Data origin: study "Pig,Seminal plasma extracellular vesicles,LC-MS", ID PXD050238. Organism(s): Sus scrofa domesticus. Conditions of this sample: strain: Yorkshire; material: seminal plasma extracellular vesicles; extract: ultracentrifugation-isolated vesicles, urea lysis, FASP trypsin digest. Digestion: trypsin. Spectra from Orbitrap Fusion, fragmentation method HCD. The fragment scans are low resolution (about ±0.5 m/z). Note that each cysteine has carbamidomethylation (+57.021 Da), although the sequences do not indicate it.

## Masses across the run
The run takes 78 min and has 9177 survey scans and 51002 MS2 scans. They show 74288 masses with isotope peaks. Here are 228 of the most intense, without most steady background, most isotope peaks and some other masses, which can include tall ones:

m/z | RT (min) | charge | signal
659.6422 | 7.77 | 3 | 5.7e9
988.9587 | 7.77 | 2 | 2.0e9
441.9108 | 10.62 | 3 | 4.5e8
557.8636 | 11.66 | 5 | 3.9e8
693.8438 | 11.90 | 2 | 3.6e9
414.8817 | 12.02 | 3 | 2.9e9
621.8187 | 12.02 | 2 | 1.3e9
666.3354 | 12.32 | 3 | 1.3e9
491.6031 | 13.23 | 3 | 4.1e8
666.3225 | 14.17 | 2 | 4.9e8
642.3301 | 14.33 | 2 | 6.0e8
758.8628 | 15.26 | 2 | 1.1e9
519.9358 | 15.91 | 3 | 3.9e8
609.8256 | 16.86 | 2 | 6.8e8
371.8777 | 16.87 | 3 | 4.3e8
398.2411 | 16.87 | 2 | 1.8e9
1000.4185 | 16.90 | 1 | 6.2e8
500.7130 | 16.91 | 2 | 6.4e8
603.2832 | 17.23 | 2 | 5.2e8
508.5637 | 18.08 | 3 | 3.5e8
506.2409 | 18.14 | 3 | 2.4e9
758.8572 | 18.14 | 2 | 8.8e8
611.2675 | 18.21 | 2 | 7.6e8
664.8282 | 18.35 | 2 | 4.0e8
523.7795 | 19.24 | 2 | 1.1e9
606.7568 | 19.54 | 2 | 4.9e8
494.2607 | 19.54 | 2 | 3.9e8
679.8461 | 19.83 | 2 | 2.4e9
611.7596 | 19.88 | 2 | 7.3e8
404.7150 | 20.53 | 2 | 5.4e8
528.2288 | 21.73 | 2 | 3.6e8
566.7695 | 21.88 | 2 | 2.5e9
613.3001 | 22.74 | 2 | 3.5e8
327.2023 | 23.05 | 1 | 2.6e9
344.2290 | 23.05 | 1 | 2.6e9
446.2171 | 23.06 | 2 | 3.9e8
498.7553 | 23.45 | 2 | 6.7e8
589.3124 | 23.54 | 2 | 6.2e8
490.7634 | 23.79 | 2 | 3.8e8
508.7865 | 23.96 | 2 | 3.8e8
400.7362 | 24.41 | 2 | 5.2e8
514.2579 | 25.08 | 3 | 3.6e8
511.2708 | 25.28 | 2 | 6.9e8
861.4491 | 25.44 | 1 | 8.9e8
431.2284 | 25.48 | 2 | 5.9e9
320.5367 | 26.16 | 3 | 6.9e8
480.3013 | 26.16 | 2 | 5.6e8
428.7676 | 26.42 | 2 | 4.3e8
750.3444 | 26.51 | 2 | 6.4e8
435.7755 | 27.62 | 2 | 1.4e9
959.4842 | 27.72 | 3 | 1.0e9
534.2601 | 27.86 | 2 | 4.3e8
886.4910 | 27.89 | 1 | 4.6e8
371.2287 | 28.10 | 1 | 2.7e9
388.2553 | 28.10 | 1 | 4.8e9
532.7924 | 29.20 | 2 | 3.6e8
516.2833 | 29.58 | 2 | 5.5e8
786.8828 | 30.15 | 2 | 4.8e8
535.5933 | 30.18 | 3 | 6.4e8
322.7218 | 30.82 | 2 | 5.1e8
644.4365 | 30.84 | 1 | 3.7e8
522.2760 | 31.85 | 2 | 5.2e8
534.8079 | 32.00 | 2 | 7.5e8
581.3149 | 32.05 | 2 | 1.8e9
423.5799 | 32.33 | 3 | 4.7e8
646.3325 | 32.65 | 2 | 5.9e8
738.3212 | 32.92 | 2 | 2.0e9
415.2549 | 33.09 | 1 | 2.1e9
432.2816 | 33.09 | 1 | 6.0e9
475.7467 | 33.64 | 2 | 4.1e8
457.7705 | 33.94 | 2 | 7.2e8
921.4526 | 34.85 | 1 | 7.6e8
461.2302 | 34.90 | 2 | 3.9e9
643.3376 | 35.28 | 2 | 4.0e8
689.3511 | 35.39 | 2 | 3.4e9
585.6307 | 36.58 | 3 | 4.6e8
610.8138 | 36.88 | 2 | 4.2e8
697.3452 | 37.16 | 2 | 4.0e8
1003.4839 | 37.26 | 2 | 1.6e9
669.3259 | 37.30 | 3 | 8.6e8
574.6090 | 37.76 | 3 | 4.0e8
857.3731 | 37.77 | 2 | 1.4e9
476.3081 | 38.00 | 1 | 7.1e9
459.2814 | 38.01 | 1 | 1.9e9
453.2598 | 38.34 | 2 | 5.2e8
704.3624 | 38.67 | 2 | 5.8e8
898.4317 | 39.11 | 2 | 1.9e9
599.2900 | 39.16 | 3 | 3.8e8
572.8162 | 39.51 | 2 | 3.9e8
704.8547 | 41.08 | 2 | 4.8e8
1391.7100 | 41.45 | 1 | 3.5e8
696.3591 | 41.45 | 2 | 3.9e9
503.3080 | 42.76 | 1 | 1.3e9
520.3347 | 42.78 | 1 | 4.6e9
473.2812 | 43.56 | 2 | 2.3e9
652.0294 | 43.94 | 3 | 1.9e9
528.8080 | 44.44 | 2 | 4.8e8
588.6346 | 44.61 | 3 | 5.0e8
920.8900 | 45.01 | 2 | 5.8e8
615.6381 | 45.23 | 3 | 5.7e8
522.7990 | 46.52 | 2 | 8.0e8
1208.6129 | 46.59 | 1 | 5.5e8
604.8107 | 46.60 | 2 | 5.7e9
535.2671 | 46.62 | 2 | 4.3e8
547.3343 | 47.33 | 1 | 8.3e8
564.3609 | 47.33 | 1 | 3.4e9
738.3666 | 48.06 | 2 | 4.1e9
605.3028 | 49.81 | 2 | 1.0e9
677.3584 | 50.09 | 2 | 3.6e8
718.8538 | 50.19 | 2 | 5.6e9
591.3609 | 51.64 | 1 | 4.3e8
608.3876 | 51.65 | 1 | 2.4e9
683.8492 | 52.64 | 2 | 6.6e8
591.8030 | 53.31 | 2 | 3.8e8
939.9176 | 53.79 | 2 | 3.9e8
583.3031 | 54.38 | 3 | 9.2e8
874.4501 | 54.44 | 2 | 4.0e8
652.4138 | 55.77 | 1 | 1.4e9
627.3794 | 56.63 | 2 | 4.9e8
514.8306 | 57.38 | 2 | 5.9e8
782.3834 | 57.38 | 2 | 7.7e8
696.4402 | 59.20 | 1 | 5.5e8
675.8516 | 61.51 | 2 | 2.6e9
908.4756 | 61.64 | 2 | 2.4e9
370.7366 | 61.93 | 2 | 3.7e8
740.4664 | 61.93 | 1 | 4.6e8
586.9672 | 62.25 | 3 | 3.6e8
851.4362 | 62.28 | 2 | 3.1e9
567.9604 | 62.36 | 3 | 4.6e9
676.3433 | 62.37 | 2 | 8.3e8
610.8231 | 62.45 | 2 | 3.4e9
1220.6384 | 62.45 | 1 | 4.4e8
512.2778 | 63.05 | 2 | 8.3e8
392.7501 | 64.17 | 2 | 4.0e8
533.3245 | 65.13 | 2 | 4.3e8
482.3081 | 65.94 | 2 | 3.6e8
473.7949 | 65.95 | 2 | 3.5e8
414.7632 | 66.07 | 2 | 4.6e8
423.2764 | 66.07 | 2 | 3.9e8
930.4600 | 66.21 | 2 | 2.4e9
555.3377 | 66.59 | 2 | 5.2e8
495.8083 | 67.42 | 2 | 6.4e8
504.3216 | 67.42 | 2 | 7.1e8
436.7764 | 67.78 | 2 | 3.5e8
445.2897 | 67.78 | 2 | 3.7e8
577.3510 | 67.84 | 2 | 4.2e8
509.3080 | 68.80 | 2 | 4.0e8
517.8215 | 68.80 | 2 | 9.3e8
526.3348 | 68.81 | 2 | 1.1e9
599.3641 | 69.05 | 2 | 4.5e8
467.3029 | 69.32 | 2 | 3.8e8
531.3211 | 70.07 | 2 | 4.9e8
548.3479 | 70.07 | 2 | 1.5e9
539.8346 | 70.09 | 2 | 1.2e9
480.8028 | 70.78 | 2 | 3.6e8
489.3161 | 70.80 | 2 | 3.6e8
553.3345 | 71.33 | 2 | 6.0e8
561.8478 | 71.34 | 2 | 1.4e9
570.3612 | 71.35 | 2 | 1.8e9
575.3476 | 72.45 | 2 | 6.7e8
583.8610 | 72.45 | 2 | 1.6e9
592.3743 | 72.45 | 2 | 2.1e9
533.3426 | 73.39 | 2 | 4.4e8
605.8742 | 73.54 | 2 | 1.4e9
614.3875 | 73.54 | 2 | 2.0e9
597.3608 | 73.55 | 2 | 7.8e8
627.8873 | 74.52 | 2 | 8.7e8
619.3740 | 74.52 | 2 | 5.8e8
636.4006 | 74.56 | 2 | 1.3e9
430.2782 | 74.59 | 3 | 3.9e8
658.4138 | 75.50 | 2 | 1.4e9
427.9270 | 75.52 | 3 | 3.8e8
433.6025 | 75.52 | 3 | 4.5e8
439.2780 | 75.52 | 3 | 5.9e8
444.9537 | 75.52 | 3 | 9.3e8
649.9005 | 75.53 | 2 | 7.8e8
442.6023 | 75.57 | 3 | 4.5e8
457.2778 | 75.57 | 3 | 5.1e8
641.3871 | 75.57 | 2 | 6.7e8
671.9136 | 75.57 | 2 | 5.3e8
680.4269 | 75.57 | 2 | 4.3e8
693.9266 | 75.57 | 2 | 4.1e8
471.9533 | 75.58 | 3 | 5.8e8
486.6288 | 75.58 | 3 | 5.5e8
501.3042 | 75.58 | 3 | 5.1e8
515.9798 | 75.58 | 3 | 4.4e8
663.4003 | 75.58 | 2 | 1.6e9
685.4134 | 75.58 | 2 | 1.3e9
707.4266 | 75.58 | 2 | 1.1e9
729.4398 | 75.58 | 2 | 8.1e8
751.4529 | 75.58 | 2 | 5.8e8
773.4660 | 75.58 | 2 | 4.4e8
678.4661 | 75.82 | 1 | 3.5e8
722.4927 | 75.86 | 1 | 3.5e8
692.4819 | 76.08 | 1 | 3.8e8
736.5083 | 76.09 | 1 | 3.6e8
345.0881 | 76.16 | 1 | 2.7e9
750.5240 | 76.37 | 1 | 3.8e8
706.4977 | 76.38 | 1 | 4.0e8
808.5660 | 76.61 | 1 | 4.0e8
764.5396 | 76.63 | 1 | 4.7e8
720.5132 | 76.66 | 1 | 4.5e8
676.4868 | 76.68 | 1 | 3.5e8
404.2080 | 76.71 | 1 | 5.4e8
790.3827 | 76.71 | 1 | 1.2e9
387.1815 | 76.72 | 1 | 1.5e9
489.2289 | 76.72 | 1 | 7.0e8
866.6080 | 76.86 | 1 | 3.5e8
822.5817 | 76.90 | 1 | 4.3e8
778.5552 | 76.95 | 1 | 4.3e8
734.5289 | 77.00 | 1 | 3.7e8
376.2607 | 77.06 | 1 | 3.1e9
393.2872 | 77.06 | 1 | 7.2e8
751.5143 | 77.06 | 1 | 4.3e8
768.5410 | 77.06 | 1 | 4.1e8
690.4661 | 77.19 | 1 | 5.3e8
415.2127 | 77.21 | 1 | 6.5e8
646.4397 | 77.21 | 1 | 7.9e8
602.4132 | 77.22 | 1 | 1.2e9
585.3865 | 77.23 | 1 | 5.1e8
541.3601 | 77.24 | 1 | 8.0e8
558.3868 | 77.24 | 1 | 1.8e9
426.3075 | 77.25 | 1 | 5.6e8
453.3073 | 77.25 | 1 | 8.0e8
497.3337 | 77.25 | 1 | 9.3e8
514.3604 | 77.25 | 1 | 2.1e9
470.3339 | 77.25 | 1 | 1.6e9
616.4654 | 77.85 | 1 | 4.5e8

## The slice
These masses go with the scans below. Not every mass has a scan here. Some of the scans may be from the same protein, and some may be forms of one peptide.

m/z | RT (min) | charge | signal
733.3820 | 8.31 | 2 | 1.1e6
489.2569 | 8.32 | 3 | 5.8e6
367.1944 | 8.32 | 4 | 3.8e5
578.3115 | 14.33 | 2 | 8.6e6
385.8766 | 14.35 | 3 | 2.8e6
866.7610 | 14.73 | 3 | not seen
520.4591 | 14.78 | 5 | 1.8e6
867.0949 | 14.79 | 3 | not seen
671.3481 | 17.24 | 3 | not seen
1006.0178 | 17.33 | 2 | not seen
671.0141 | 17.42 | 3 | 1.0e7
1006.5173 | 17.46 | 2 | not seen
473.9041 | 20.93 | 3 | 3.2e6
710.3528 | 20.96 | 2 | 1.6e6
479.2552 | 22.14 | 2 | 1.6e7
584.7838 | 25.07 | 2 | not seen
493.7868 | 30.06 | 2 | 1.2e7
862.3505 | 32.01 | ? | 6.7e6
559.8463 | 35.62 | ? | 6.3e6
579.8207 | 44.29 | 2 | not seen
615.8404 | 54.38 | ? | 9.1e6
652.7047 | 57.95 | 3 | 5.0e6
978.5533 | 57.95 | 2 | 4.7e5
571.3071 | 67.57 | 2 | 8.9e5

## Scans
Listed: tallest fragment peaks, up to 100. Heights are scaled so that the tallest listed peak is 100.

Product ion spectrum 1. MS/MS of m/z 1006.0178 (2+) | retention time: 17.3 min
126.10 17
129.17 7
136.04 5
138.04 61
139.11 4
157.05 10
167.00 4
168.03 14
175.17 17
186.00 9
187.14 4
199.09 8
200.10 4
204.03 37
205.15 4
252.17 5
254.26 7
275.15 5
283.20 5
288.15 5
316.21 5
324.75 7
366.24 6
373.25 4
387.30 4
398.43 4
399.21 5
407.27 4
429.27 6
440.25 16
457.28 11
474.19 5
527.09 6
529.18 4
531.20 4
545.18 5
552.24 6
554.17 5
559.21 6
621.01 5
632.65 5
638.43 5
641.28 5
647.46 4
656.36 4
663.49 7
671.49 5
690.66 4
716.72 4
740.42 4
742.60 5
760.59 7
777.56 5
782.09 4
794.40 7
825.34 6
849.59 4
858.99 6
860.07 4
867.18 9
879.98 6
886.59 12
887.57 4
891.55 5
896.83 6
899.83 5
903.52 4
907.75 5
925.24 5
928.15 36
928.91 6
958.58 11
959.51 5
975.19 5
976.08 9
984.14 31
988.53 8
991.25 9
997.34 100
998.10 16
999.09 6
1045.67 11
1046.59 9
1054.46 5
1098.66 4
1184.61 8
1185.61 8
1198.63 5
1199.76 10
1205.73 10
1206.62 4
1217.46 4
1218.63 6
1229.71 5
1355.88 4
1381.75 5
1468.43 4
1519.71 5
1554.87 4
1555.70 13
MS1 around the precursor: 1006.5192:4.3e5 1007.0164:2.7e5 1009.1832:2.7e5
Interpretation: RPPGPTTSPTSTSLSSPGQR - 0.90
Annotated peaks:
129.17: a1+
157.05: y1-H2O+
175.17: y1+
254.26: b2+
440.25: y4-NH3+
457.28: y4+
794.40: b8+
891.55: b9+
928.15: y19++
997.34: precursor-H2O++
1554.87: b16+

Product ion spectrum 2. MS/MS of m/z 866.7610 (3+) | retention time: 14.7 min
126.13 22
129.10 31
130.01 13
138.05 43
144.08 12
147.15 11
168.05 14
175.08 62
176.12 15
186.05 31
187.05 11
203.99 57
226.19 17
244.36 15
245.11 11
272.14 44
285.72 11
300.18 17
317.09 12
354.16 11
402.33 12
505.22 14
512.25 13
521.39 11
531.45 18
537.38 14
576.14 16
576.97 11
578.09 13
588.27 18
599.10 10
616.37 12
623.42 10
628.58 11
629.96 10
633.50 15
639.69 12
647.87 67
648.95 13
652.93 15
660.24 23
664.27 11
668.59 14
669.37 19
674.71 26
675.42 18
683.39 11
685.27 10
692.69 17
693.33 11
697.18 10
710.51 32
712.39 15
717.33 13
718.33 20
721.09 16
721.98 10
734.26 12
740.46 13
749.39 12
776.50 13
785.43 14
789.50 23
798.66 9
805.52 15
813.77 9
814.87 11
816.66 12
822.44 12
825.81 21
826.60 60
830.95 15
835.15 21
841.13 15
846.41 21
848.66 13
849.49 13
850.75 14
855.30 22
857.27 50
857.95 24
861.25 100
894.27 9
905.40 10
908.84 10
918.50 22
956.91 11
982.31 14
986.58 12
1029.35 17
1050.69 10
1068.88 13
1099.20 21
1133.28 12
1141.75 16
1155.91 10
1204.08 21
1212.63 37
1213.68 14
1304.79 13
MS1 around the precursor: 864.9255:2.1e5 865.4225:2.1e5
Interpretation: CRPRPGVLGGEDEKEEEEEVKR - 0.99
Annotated peaks:
175.08: y1+
285.72: b4++
317.09: b2+
402.33: y3+
531.45: y4+
647.87: b12++
660.24: y5+
710.51: y11++
712.39: b13++
776.50: b14++
789.50: y6+
805.52: b7-H2O+
841.13: b15++
905.40: b16++
918.50: y7+
1050.69: b10+
1099.20: b19++
1141.75: y20++
1212.63: b21++
1304.79: y10+

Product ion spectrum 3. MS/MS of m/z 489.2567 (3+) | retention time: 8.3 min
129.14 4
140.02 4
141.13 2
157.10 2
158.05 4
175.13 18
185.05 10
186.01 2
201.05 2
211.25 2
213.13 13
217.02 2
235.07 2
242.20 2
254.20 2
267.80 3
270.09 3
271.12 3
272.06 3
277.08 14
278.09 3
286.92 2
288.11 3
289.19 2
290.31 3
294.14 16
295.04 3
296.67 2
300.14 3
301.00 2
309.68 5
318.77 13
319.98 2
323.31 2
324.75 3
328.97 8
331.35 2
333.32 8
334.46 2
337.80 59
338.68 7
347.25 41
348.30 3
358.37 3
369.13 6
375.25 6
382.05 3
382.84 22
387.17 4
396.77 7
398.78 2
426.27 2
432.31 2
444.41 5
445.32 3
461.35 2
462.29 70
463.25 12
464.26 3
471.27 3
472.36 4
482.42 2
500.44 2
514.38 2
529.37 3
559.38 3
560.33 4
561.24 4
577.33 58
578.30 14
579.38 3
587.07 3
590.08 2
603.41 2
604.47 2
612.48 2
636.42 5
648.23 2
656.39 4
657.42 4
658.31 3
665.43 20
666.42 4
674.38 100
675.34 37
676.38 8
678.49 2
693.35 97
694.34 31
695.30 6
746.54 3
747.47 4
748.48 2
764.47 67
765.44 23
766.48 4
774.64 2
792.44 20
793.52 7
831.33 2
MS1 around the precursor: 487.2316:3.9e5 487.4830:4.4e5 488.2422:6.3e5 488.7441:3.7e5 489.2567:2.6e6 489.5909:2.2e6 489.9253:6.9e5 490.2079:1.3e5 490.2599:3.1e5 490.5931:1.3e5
Interpretation: HRPSTGGVPDSSIR - 0.99
Annotated peaks:
175.13: y1+
277.08: b2-NH3+
294.14: b2+
318.77: b6++
337.80: y6++
347.25: b7++
375.25: y3+
396.77: b8++
462.29: y4+
463.25: y4+ iso1
560.33: y5-NH3+
577.33: y5+
578.30: y5+ iso1
636.42: b6+
674.38: y6+
675.34: y6+ iso1
693.35: b7+
694.34: b7+ iso1
792.44: b8+
793.52: b8+ iso1

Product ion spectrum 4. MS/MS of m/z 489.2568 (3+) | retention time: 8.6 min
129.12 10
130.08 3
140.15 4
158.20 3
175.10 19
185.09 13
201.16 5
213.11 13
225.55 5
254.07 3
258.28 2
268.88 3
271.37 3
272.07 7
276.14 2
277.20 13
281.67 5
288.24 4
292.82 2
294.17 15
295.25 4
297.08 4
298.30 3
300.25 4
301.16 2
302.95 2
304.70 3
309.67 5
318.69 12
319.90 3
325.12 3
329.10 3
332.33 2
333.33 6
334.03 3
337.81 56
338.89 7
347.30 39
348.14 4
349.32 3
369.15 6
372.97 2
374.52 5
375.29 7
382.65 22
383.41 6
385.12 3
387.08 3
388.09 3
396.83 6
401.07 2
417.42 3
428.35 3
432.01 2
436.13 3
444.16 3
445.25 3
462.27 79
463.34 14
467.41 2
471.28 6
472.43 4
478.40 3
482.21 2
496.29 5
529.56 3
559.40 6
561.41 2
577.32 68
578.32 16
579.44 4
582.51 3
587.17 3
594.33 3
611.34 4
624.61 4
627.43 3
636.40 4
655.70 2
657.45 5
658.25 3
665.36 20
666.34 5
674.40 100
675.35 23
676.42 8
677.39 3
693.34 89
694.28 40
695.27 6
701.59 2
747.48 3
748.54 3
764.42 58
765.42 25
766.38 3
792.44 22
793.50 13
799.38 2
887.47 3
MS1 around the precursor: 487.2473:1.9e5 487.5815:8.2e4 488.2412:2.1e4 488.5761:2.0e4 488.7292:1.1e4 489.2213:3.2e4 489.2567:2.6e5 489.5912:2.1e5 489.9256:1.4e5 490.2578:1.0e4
The same precursor as scan 3 and at about the same time. Shared peaks include scan 3's b7++, b8+, y1+, y3+, y4+, y5+, y6+ and y6++.
Interpretation: HRPSTGGVPDSSIR - 0.99
Annotated peaks:
175.10: y1+
276.14: b2-H2O+
277.20: b2-NH3+
288.24: y2+
294.17: b2+
318.69: b6++
337.81: y6++
347.30: b7++
375.29: y3+
462.27: y4+
463.34: y4+ iso1
577.32: y5+
578.32: y5+ iso1
636.40: b6+
674.40: y6+
693.34: b7+
694.28: b7+ iso1
792.44: b8+
793.50: b8+ iso1
887.47: y9+

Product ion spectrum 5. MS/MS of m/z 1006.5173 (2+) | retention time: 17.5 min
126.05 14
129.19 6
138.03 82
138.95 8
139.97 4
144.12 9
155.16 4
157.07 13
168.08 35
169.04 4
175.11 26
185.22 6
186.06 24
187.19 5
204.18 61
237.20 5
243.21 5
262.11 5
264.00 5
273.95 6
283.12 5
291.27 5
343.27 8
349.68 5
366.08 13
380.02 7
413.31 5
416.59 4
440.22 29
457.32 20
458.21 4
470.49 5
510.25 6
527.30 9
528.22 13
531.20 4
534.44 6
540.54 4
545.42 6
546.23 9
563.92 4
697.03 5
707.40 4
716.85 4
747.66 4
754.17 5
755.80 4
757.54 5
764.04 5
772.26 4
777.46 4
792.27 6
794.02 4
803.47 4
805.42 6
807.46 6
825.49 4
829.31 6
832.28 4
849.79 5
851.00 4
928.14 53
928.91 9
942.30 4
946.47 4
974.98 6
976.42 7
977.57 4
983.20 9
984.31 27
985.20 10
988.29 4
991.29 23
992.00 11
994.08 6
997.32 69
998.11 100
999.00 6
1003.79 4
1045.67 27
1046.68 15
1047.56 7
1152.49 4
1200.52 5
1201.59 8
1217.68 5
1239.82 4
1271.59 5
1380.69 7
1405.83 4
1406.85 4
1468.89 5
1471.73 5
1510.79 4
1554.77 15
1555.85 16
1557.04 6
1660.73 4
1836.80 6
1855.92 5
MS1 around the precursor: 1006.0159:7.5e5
Interpretation: RPPGPTTSPTSTSLSSPGQR with an M+1 precursor - 0.99
Annotated peaks:
129.19: a1+
157.07: y1-H2O+
175.11: y1+
237.20: b2-NH3+
343.27: y3-NH3+
440.22: y4-NH3+
457.32: y4+
458.21: y4+ iso1
510.25: y10++
527.30: y5-NH3+
707.40: b7+
777.46: b8-NH3+
928.14: y19++
997.32: precursor-H2O++
1200.52: y12-NH3+
1217.68: y12+
1380.69: b14+
1405.83: y14+
1406.85: y14+ iso1
1554.77: b16+
1555.85: b16+ iso1
1660.73: y17+

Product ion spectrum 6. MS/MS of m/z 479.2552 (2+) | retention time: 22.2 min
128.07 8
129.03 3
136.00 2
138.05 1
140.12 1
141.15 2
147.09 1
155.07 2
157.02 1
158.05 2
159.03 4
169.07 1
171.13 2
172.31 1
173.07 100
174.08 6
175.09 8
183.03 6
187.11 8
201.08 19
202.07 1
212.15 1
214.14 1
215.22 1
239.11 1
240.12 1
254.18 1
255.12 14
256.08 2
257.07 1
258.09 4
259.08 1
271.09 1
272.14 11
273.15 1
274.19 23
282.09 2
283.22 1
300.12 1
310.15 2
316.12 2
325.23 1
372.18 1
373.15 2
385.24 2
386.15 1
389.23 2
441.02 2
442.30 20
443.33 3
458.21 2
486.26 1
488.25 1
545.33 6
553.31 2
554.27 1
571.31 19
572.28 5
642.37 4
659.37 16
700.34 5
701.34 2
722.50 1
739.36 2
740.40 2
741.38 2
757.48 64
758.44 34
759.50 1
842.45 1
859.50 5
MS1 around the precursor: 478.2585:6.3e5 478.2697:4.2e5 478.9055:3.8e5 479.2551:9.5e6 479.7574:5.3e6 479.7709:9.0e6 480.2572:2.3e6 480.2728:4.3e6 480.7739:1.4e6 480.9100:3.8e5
Interpretation: SLGEEGLPR - 0.99
Annotated peaks:
173.07: a2+
175.09: y1+
183.03: b2-H2O+
201.08: b2+
255.12: y2-NH3+
258.09: b3+
272.14: y2+
385.24: y3+
442.30: y4+
443.33: y4+ iso1
545.33: a6+
553.31: y5-H2O+
571.31: y5+
572.28: y5+ iso1
700.34: y6+
701.34: y6+ iso1
739.36: y7-H2O+
757.48: y7+
758.44: y7+ iso1

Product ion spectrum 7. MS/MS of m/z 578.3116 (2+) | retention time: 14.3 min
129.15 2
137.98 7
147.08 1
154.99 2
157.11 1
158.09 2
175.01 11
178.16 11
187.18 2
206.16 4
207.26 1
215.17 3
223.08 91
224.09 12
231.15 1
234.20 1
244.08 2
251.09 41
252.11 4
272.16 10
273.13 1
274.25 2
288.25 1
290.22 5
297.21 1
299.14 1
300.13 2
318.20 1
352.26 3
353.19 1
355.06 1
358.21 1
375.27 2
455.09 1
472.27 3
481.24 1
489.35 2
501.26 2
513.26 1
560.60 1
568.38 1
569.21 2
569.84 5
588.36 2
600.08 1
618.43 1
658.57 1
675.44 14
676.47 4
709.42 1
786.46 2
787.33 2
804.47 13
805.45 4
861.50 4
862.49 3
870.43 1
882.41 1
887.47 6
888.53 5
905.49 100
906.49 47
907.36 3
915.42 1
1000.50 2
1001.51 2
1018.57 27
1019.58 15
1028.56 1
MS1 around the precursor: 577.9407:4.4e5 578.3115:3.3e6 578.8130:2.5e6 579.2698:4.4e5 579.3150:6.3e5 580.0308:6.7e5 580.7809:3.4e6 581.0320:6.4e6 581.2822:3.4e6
Interpretation: HITESVNSIR - 0.99
Annotated peaks:
175.01: y1+
223.08: a2+
251.09: b2+
352.26: b3+
472.27: y4-NH3+
489.35: y4+
675.44: y6+
676.47: y6+ iso1
786.46: y7-H2O+
804.47: y7+
805.45: y7+ iso1
887.47: y8-H2O+
905.49: y8+
906.49: y8+ iso1
1018.57: y9+
1019.58: y9+ iso1

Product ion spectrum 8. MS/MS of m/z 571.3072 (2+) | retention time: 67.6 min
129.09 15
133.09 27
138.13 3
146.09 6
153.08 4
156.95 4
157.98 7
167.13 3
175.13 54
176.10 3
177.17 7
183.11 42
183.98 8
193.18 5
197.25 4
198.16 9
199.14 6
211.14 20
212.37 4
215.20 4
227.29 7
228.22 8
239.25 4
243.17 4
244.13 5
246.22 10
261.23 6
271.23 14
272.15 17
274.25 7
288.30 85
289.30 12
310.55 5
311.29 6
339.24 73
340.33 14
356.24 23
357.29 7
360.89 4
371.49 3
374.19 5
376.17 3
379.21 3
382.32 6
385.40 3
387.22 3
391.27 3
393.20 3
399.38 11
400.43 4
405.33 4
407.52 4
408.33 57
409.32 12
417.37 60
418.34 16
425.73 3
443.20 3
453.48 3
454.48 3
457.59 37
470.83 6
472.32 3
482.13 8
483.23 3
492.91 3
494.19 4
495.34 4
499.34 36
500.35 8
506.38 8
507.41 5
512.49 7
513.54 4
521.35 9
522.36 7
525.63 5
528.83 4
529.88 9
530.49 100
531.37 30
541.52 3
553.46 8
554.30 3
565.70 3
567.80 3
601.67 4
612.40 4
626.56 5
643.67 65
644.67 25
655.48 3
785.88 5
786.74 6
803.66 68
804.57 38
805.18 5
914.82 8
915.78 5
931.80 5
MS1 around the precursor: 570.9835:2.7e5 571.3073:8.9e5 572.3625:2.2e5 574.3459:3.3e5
Interpretation: [Gln->pyro-Glu]-QVQCLLELR - 0.99
Annotated peaks:
175.13: y1+
183.11: a2+
193.18: b2-H2O+
211.14: b2+
271.23: y2-NH3+
288.30: y2+
311.29: a3+
339.24: b3+
399.38: y3-H2O+
417.37: y3+
418.34: y3+ iso1
499.34: b4+
500.35: b4+ iso1
512.49: y4-H2O+
530.49: y4+
531.37: y4+ iso1
612.40: b5+
643.67: y5+
644.67: y5+ iso1
803.66: y6+
804.57: y6+ iso1

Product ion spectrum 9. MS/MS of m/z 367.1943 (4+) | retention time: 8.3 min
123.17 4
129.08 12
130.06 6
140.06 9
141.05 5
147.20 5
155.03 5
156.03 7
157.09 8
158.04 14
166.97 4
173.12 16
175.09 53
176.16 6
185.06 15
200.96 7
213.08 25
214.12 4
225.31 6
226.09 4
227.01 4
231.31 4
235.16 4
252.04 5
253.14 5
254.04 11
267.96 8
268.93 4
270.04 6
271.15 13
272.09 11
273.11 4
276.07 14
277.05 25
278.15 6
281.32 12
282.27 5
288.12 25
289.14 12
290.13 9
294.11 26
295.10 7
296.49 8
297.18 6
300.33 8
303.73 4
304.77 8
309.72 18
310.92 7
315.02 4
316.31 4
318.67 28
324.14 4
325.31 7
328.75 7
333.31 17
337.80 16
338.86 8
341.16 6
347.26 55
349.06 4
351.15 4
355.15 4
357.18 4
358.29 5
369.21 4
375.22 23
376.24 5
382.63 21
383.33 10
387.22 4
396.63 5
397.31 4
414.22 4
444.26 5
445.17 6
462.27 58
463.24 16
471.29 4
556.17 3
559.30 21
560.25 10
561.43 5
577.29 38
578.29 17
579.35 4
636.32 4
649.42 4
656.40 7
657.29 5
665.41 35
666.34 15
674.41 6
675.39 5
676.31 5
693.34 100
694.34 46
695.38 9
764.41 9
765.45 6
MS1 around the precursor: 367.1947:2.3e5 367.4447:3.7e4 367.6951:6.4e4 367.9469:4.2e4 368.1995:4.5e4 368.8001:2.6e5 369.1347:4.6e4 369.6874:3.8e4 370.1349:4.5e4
Same neutral mass as scan 3, in a different charge state and at about the same time. The peaks in common include that scan's b7+, b7++, y1+, y3+, y4+, y5+, y6+ and y6++.
Interpretation: HRPSTGGVPDSSIR - 0.99
Annotated peaks:
158.04: y1-NH3+
175.09: y1+
271.15: y2-NH3+
288.12: y2+
294.11: b2+
318.67: b6++
337.80: y6++
347.26: b7++
357.18: y3-H2O+
375.22: y3+
376.24: y3+ iso1
462.27: y4+
463.24: y4+ iso1
559.30: y5-H2O+
577.29: y5+
578.29: y5+ iso1
636.32: b6+
674.41: y6+
693.34: b7+
694.34: b7+ iso1

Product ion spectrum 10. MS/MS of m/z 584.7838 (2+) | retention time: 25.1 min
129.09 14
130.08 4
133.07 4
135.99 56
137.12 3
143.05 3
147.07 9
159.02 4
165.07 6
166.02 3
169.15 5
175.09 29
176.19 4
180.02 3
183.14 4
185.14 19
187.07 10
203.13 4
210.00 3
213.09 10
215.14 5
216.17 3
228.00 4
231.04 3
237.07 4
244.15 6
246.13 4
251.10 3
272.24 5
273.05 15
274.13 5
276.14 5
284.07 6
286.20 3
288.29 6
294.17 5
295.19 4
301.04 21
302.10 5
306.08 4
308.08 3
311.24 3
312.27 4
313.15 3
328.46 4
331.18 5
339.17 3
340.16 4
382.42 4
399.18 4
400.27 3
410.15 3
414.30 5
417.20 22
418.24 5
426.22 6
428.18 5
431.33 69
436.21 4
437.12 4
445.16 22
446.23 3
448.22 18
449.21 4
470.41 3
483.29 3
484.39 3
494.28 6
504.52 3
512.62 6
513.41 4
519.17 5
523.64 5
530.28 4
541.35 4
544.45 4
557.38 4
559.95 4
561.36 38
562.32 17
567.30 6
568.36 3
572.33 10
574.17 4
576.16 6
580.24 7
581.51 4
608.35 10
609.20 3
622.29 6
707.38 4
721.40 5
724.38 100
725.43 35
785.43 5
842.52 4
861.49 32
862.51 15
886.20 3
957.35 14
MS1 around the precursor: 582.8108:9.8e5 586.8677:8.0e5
Interpretation: SGYHYICLR - 0.99
Annotated peaks:
135.99: Y immonium
175.09: y1+
288.29: y2+
308.08: b3+
417.20: a4+
431.33: y6++
445.16: b4+
446.23: b4+ iso1
448.22: y3+
449.21: y3+ iso1
561.36: y4+
562.32: y4+ iso1
608.35: b5+
609.20: b5+ iso1
707.38: y5-NH3+
721.40: b6+
724.38: y5+
725.43: y5+ iso1
861.49: y6+
862.51: y6+ iso1

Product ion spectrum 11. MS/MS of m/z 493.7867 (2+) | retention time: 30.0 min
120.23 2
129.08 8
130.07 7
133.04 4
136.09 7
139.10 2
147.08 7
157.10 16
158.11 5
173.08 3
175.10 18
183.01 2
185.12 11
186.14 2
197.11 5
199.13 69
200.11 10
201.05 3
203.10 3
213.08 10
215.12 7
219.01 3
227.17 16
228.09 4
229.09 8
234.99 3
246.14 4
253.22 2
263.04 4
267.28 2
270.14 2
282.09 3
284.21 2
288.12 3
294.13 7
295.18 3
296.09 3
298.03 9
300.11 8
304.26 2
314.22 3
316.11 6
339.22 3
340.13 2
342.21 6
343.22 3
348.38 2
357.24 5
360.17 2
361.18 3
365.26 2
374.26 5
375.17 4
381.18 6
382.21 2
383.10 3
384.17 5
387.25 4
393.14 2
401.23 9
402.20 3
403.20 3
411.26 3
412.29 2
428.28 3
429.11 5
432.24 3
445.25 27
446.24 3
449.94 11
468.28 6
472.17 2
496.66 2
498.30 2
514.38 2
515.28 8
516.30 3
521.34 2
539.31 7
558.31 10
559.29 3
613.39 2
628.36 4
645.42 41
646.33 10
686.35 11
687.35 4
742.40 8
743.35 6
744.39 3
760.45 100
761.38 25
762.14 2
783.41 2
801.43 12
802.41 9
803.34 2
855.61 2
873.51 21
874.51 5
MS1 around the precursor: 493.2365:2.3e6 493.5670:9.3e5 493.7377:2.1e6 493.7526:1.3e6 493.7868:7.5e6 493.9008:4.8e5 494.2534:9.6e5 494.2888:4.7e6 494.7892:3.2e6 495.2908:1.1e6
Interpretation: LLDSLAQAR - 0.99
Annotated peaks:
157.10: y1-H2O+
175.10: y1+
199.13: a2+
227.17: b2+
229.09: y2-NH3+
246.14: y2+
314.22: a3+
342.21: b3+
374.26: y3+
401.23: a4+
411.26: b4-H2O+
445.25: y4+
446.24: y4+ iso1
558.31: y5+
559.29: y5+ iso1
613.39: b6+
628.36: y6-NH3+
645.42: y6+
646.33: y6+ iso1
742.40: y7-H2O+
760.45: y7+
761.38: y7+ iso1
873.51: y8+
874.51: y8+ iso1

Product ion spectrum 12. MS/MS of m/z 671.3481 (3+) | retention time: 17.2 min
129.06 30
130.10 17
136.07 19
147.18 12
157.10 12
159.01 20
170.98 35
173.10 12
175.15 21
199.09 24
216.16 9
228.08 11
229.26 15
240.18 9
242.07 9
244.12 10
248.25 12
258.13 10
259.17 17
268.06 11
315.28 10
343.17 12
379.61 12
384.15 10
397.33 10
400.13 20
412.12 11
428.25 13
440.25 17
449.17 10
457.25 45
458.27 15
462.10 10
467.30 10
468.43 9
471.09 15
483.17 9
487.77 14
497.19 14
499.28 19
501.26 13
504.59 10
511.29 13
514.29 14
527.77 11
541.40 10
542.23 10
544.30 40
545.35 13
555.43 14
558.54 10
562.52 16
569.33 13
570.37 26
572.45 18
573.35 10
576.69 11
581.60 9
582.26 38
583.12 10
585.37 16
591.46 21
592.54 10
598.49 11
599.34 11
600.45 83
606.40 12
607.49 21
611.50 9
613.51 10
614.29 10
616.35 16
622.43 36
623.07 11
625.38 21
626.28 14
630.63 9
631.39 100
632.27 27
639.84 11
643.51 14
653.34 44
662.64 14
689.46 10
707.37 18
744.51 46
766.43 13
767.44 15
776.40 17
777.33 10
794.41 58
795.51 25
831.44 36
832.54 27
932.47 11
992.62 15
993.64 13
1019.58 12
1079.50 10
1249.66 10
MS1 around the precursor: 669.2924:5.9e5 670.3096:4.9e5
Interpretation: RPPGPTTSPTSTSLSSPGQR with an M+1 precursor - 0.99
Annotated peaks:
157.10: y1-H2O+
175.15: y1+
229.26: y4++
343.17: y3-NH3+
440.25: y4-NH3+
457.25: y4+
458.27: y4+ iso1
544.30: y5+
545.35: y5+ iso1
582.26: b12-NH3++ or b12-H2O++
600.45: y12-H2O++
606.40: b6+
614.29: y6-NH3+
631.39: y6+
632.27: y6+ iso1
707.37: b7+
744.51: y7+
766.43: a8+
776.40: b8-H2O+
777.33: b8-H2O+ iso1
794.41: b8+
795.51: b8+ iso1
831.44: y8+
932.47: y9+
992.62: b10+
1019.58: y10+
1079.50: b11+
1249.66: b13-H2O+

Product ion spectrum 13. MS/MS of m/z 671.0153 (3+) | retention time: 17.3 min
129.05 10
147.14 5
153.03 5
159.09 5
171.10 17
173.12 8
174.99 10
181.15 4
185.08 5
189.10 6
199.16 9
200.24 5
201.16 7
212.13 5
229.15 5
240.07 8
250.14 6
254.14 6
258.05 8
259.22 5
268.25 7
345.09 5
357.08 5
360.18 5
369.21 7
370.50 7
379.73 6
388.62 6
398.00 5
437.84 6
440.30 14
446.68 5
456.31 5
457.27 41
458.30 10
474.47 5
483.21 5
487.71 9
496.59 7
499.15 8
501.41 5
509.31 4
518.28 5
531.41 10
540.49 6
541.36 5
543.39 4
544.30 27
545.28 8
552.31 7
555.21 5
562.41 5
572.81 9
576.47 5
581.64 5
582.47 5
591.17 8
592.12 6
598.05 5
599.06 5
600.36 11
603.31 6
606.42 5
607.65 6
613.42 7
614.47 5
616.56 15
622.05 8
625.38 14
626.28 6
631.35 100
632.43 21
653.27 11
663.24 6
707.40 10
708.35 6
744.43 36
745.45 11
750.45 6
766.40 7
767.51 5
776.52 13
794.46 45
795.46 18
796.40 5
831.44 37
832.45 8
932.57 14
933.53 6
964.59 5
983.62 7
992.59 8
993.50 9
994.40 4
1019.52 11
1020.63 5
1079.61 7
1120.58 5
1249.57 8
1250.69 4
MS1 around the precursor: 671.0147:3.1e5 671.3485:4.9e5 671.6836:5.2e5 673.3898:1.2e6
The same neutral mass as scan 1, at another charge and at about the same time. Recurring here: scan 1's b2+, b8+, y1+ and y4+.
Interpretation: RPPGPTTSPTSTSLSSPGQR - 0.99
Annotated peaks:
129.05: a1+
174.99: y1+
254.14: b2+
360.18: y3+
440.30: y4-NH3+
457.27: y4+
458.30: y4+ iso1
487.71: b10-H2O++
531.41: b11-H2O++
540.49: b11++
544.30: y5+
545.28: y5+ iso1
600.36: y12-H2O++
606.42: b6+
625.38: b13-H2O++
631.35: y6+
632.43: y6+ iso1
653.27: y13++
707.40: b7+
744.43: y7+
745.45: y7+ iso1
776.52: b8-H2O+
794.46: b8+
795.46: b8+ iso1
831.44: y8+
832.45: y8+ iso1
932.57: y9+
933.53: y9+ iso1
992.59: b10+
1019.52: y10+
1020.63: y10+ iso1
1079.61: b11+
1120.58: y11+

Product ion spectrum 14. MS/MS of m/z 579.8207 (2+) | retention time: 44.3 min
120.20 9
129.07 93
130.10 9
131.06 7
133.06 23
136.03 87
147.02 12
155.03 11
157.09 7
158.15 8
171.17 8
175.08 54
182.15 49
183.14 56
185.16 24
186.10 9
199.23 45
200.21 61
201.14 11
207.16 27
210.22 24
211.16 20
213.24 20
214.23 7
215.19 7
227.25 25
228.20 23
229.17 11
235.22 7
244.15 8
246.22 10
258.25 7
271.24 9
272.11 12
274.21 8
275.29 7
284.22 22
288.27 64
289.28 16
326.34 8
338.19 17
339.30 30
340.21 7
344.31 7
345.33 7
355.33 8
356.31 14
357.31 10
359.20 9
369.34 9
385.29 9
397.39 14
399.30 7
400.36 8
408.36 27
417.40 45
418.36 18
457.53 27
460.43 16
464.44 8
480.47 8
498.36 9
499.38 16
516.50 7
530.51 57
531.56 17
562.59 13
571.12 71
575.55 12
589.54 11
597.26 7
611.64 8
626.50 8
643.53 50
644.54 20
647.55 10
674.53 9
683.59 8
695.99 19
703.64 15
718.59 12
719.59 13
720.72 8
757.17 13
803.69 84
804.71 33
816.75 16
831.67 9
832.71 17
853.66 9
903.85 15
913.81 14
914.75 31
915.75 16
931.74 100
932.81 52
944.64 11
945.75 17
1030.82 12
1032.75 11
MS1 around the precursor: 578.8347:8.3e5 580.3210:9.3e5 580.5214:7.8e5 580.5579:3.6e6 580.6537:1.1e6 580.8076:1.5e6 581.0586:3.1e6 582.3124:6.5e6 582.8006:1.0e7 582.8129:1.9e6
Relative to scan 8, this peptide measures about 17.03 Da heavier. Shared peaks include that scan's y1+, y2+, y3+, y4+, y5+ and y6+. Shifted by that mass: that scan's b3+ to 356.31.
Interpretation: QVQCLLELR - 0.99
Annotated peaks:
157.09: y1-H2O+
158.15: y1-NH3+
175.08: y1+
200.21: a2+
210.22: b2-H2O+
288.27: y2+
338.19: b3-H2O+
339.30: b3-NH3+
356.31: b3+
399.30: y3-H2O+
400.36: y3-NH3+
417.40: y3+
418.36: y3+ iso1
498.36: b4-H2O+
499.38: b4-NH3+
530.51: y4+
531.56: y4+ iso1
571.12: precursor-H2O++
626.50: y5-NH3+
643.53: y5+
644.54: y5+ iso1
803.69: y6+
804.71: y6+ iso1
931.74: y7+
932.81: y7+ iso1
1030.82: y8+

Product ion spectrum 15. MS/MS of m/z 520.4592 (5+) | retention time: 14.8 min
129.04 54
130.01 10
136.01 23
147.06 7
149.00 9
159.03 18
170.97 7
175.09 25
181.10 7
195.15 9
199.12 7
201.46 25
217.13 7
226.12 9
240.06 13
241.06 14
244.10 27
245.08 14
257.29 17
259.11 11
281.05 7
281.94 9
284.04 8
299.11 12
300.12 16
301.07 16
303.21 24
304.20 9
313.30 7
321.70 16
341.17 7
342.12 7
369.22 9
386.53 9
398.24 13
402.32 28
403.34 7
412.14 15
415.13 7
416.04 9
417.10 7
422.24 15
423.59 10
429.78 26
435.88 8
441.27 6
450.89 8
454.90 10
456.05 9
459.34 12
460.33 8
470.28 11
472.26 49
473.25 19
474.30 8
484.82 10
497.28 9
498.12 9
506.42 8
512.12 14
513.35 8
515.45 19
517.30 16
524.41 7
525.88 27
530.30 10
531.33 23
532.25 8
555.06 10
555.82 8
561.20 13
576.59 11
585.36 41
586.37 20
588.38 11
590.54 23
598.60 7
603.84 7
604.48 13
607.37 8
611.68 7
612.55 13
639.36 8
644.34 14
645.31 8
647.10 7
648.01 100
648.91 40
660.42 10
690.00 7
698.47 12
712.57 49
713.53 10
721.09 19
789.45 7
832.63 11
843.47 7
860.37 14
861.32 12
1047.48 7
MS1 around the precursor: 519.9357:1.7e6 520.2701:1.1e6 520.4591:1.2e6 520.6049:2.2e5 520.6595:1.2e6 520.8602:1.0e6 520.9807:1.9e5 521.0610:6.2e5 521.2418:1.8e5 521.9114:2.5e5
The same neutral mass as scan 2, in a different charge state and at about the same time. Shared peaks include scan 2's b12++, b13++, y1+, y3+, y4+, y5+ and y6+.
Interpretation: CRPRPGVLGGEDEKEEEEEVKR - 0.99
Annotated peaks:
159.03: b2++
175.09: y1+
299.11: b2-H2O+
300.12: b2-NH3+
303.21: y2+
402.32: y3+
403.34: y3+ iso1
497.28: b9++
524.41: y8++
525.88: b10++
531.33: y4+
532.25: y4+ iso1
590.54: b11++
648.01: b12++
660.42: y5+
712.57: b13++
789.45: y6+
1047.48: y8+

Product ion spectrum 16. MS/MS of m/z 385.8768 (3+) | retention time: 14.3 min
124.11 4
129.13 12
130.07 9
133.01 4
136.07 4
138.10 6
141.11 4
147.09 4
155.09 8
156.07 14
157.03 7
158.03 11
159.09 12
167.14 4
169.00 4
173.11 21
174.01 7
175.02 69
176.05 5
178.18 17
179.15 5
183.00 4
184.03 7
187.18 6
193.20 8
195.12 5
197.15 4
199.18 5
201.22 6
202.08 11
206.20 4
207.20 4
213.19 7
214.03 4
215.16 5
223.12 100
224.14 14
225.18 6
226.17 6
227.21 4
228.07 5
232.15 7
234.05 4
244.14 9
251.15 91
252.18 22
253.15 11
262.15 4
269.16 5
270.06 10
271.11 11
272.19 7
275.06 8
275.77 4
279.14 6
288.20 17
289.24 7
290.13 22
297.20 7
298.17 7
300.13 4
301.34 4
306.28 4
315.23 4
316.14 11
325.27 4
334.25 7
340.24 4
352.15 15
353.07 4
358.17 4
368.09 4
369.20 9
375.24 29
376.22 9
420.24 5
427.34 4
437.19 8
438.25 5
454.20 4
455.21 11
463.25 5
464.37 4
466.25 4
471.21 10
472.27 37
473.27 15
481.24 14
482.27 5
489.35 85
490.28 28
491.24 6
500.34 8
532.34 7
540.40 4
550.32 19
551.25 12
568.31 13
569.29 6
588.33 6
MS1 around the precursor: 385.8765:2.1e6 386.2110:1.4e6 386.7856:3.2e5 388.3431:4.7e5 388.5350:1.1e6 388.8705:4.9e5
Same neutral mass as scan 7, at another charge and at about the same time. The peaks in common include scan 7's b2+, b3+, y1+ and y4+.
Interpretation: HITESVNSIR - 0.99
Annotated peaks:
175.02: y1+
223.12: a2+
251.15: b2+
288.20: y2+
352.15: b3+
353.07: b3+ iso1
375.24: y3+
376.22: y3+ iso1
472.27: y4-NH3+
473.27: y4-NH3+ iso1
481.24: b4+
482.27: b4+ iso1
489.35: y4+
490.28: y4+ iso1
568.31: b5+
569.29: b5+ iso1
588.33: y5+

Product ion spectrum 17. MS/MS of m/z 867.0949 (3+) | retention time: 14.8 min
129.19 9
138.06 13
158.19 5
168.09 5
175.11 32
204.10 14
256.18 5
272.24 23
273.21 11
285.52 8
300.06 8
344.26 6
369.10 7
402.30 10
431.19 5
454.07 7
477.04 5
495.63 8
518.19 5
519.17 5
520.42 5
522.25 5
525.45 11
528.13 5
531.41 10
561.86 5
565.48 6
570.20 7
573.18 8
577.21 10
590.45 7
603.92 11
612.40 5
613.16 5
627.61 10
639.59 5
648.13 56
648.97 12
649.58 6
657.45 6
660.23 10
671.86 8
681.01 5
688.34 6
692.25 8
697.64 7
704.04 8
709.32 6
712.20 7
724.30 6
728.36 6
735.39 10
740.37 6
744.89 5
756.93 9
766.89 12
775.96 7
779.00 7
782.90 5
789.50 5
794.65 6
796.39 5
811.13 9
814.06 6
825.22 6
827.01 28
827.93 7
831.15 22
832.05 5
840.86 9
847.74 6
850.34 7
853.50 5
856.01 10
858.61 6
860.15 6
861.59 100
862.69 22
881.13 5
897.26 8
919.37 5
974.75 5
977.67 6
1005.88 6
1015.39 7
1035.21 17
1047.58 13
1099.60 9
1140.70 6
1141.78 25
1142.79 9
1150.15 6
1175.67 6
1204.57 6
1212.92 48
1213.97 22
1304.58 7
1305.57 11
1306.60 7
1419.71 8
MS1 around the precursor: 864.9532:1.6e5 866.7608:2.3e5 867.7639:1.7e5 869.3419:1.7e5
Interpretation: CRPRPGVLGGEDEKEEEEEVKR with an M+1 precursor - 0.99
Annotated peaks:
175.11: y1+
285.52: b4++
300.06: b2-NH3+
402.30: y3+
531.41: y4+
570.20: b4+
590.45: b11++
648.13: b12++
660.23: y5+
724.30: b6+
789.50: y6+
840.86: b15++
1047.58: y8+
1141.78: y20++
1175.67: y9+
1212.92: b21++
1304.58: y10+
1419.71: y11+

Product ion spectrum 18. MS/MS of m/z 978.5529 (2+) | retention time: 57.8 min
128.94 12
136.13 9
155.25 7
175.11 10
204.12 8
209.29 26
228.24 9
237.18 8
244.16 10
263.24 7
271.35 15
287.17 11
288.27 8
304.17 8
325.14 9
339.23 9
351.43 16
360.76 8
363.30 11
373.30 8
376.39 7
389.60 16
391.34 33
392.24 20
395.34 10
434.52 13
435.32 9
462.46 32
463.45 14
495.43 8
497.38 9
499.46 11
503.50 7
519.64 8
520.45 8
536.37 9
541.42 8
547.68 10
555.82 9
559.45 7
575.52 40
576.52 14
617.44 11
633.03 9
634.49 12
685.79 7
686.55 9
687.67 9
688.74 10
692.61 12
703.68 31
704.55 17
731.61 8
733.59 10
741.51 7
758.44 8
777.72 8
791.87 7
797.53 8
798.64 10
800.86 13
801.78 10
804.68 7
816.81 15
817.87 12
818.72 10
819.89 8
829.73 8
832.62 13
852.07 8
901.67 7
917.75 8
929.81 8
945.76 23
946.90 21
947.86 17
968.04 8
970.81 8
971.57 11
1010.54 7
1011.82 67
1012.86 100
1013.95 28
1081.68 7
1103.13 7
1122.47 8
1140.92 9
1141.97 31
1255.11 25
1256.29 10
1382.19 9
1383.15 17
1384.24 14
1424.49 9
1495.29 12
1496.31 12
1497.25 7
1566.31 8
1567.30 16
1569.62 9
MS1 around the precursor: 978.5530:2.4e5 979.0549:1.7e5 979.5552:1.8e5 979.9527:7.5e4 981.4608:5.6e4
Interpretation: PGVHALQLEPPTVVETLR - 0.99
Annotated peaks:
155.25: b2+
175.11: y1+
271.35: y2-NH3+
363.30: a4+
373.30: b4-H2O+
389.60: y3+
391.34: b4+
434.52: a5+
462.46: b5+
463.45: b5+ iso1
547.68: a6+
575.52: b6+
576.52: b6+ iso1
617.44: y5+
685.79: b7-H2O+
686.55: b7-NH3+
703.68: b7+
704.55: b7+ iso1
798.64: b8-H2O+
816.81: b8+
901.67: y16++
945.76: b9+
1011.82: y9+
1140.92: y10+
1382.19: y12+
1495.29: y13+
1496.31: y13+ iso1
1566.31: y14+

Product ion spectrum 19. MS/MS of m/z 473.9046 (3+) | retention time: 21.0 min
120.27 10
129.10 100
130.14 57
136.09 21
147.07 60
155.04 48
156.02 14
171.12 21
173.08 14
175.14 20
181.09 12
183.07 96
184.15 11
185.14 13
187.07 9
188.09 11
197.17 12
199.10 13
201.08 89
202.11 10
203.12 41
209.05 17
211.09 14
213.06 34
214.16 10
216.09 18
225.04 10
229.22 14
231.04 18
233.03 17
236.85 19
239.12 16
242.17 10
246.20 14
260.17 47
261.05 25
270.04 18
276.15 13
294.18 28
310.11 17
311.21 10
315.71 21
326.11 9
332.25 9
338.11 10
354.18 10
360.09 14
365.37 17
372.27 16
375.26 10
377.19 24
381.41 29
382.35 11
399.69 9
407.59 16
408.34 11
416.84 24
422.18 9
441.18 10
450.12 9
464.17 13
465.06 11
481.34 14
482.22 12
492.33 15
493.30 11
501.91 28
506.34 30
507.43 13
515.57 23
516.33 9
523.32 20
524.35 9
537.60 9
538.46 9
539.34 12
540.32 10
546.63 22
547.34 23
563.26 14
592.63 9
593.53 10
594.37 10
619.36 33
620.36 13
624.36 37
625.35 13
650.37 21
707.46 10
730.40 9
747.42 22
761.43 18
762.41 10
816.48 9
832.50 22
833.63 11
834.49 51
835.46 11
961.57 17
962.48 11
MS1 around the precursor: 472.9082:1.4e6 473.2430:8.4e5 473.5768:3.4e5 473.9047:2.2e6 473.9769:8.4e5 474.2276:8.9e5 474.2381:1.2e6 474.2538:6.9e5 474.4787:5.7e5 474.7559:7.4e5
Interpretation: EVVMEAHTTQFK - 0.99
Annotated peaks:
120.27: F immonium
129.10: y1-H2O+
147.07: y1+
201.08: a2+
229.22: b2+
294.18: y2+
381.41: y6++
416.84: y7++
422.18: y3+
481.34: y8++
523.32: y4+
524.35: y4+ iso1
624.36: y5+
625.35: y5+ iso1
761.43: y6+
762.41: y6+ iso1
832.50: y7+
833.63: y7+ iso1
961.57: y8+
962.48: y8+ iso1

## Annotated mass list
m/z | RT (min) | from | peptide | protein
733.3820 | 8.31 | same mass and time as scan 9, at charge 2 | HRPSTGGVPDSSIR | 1-phosphatidylinositol 4,5-bisphosphate phosphodiesterase (A0A480W191)
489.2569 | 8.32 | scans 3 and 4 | HRPSTGGVPDSSIR | 1-phosphatidylinositol 4,5-bisphosphate phosphodiesterase (A0A480W191)
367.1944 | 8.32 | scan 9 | HRPSTGGVPDSSIR | 1-phosphatidylinositol 4,5-bisphosphate phosphodiesterase (A0A480W191)
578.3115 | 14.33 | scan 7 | HITESVNSIR | 1-phosphatidylinositol 4,5-bisphosphate phosphodiesterase (A0A480W191)
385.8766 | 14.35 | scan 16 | HITESVNSIR | 1-phosphatidylinositol 4,5-bisphosphate phosphodiesterase (A0A480W191)
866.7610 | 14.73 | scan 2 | CRPRPGVLGGEDEKEEEEEVKR | 1-phosphatidylinositol 4,5-bisphosphate phosphodiesterase (A0A480W191)
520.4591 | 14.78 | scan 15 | CRPRPGVLGGEDEKEEEEEVKR | 1-phosphatidylinositol 4,5-bisphosphate phosphodiesterase (A0A480W191)
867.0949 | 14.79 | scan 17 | CRPRPGVLGGEDEKEEEEEVKR with an M+1 precursor | 1-phosphatidylinositol 4,5-bisphosphate phosphodiesterase (A0A480W191)
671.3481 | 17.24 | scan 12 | RPPGPTTSPTSTSLSSPGQR with an M+1 precursor | 1-phosphatidylinositol 4,5-bisphosphate phosphodiesterase (A0A480W191)
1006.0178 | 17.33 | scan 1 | RPPGPTTSPTSTSLSSPGQR | 1-phosphatidylinositol 4,5-bisphosphate phosphodiesterase (A0A480W191)
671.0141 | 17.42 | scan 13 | RPPGPTTSPTSTSLSSPGQR | 1-phosphatidylinositol 4,5-bisphosphate phosphodiesterase (A0A480W191)
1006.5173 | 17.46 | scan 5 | RPPGPTTSPTSTSLSSPGQR with an M+1 precursor | 1-phosphatidylinositol 4,5-bisphosphate phosphodiesterase (A0A480W191)
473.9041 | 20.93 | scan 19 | EVVMEAHTTQFK | 1-phosphatidylinositol 4,5-bisphosphate phosphodiesterase (A0A480W191)
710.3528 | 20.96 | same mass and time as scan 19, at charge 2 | EVVMEAHTTQFK | 1-phosphatidylinositol 4,5-bisphosphate phosphodiesterase (A0A480W191)
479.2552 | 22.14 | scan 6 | SLGEEGLPR | 1-phosphatidylinositol 4,5-bisphosphate phosphodiesterase (A0A480W191)
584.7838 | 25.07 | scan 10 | SGYHYICLR | 1-phosphatidylinositol 4,5-bisphosphate phosphodiesterase (A0A480W191)
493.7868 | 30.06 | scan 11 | LLDSLAQAR | 1-phosphatidylinositol 4,5-bisphosphate phosphodiesterase (A0A480W191)
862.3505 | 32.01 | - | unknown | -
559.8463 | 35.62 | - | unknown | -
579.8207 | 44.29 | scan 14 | QVQCLLELR | 1-phosphatidylinositol 4,5-bisphosphate phosphodiesterase (A0A480W191)
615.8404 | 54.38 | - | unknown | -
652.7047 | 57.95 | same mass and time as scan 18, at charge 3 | PGVHALQLEPPTVVETLR | 1-phosphatidylinositol 4,5-bisphosphate phosphodiesterase (A0A480W191)
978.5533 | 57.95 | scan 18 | PGVHALQLEPPTVVETLR | 1-phosphatidylinositol 4,5-bisphosphate phosphodiesterase (A0A480W191)
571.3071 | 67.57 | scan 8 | [Gln->pyro-Glu]-QVQCLLELR | 1-phosphatidylinositol 4,5-bisphosphate phosphodiesterase (A0A480W191)

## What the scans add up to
- Scans 1, 2, 3, 4, 5, 6, 7, 8, 9, 10, 11, 12, 13, 14, 15, 16, 17, 18 and 19: 10 peptides of 1-phosphatidylinositol 4,5-bisphosphate phosphodiesterase (A0A480W191). These scans cover residues 6-23, 471-484, 538-546, 815-823, 916-935, 989-997, 1002-1023, 1031-1039, 1063-1074 and 1121-1130 of its 1227 residues.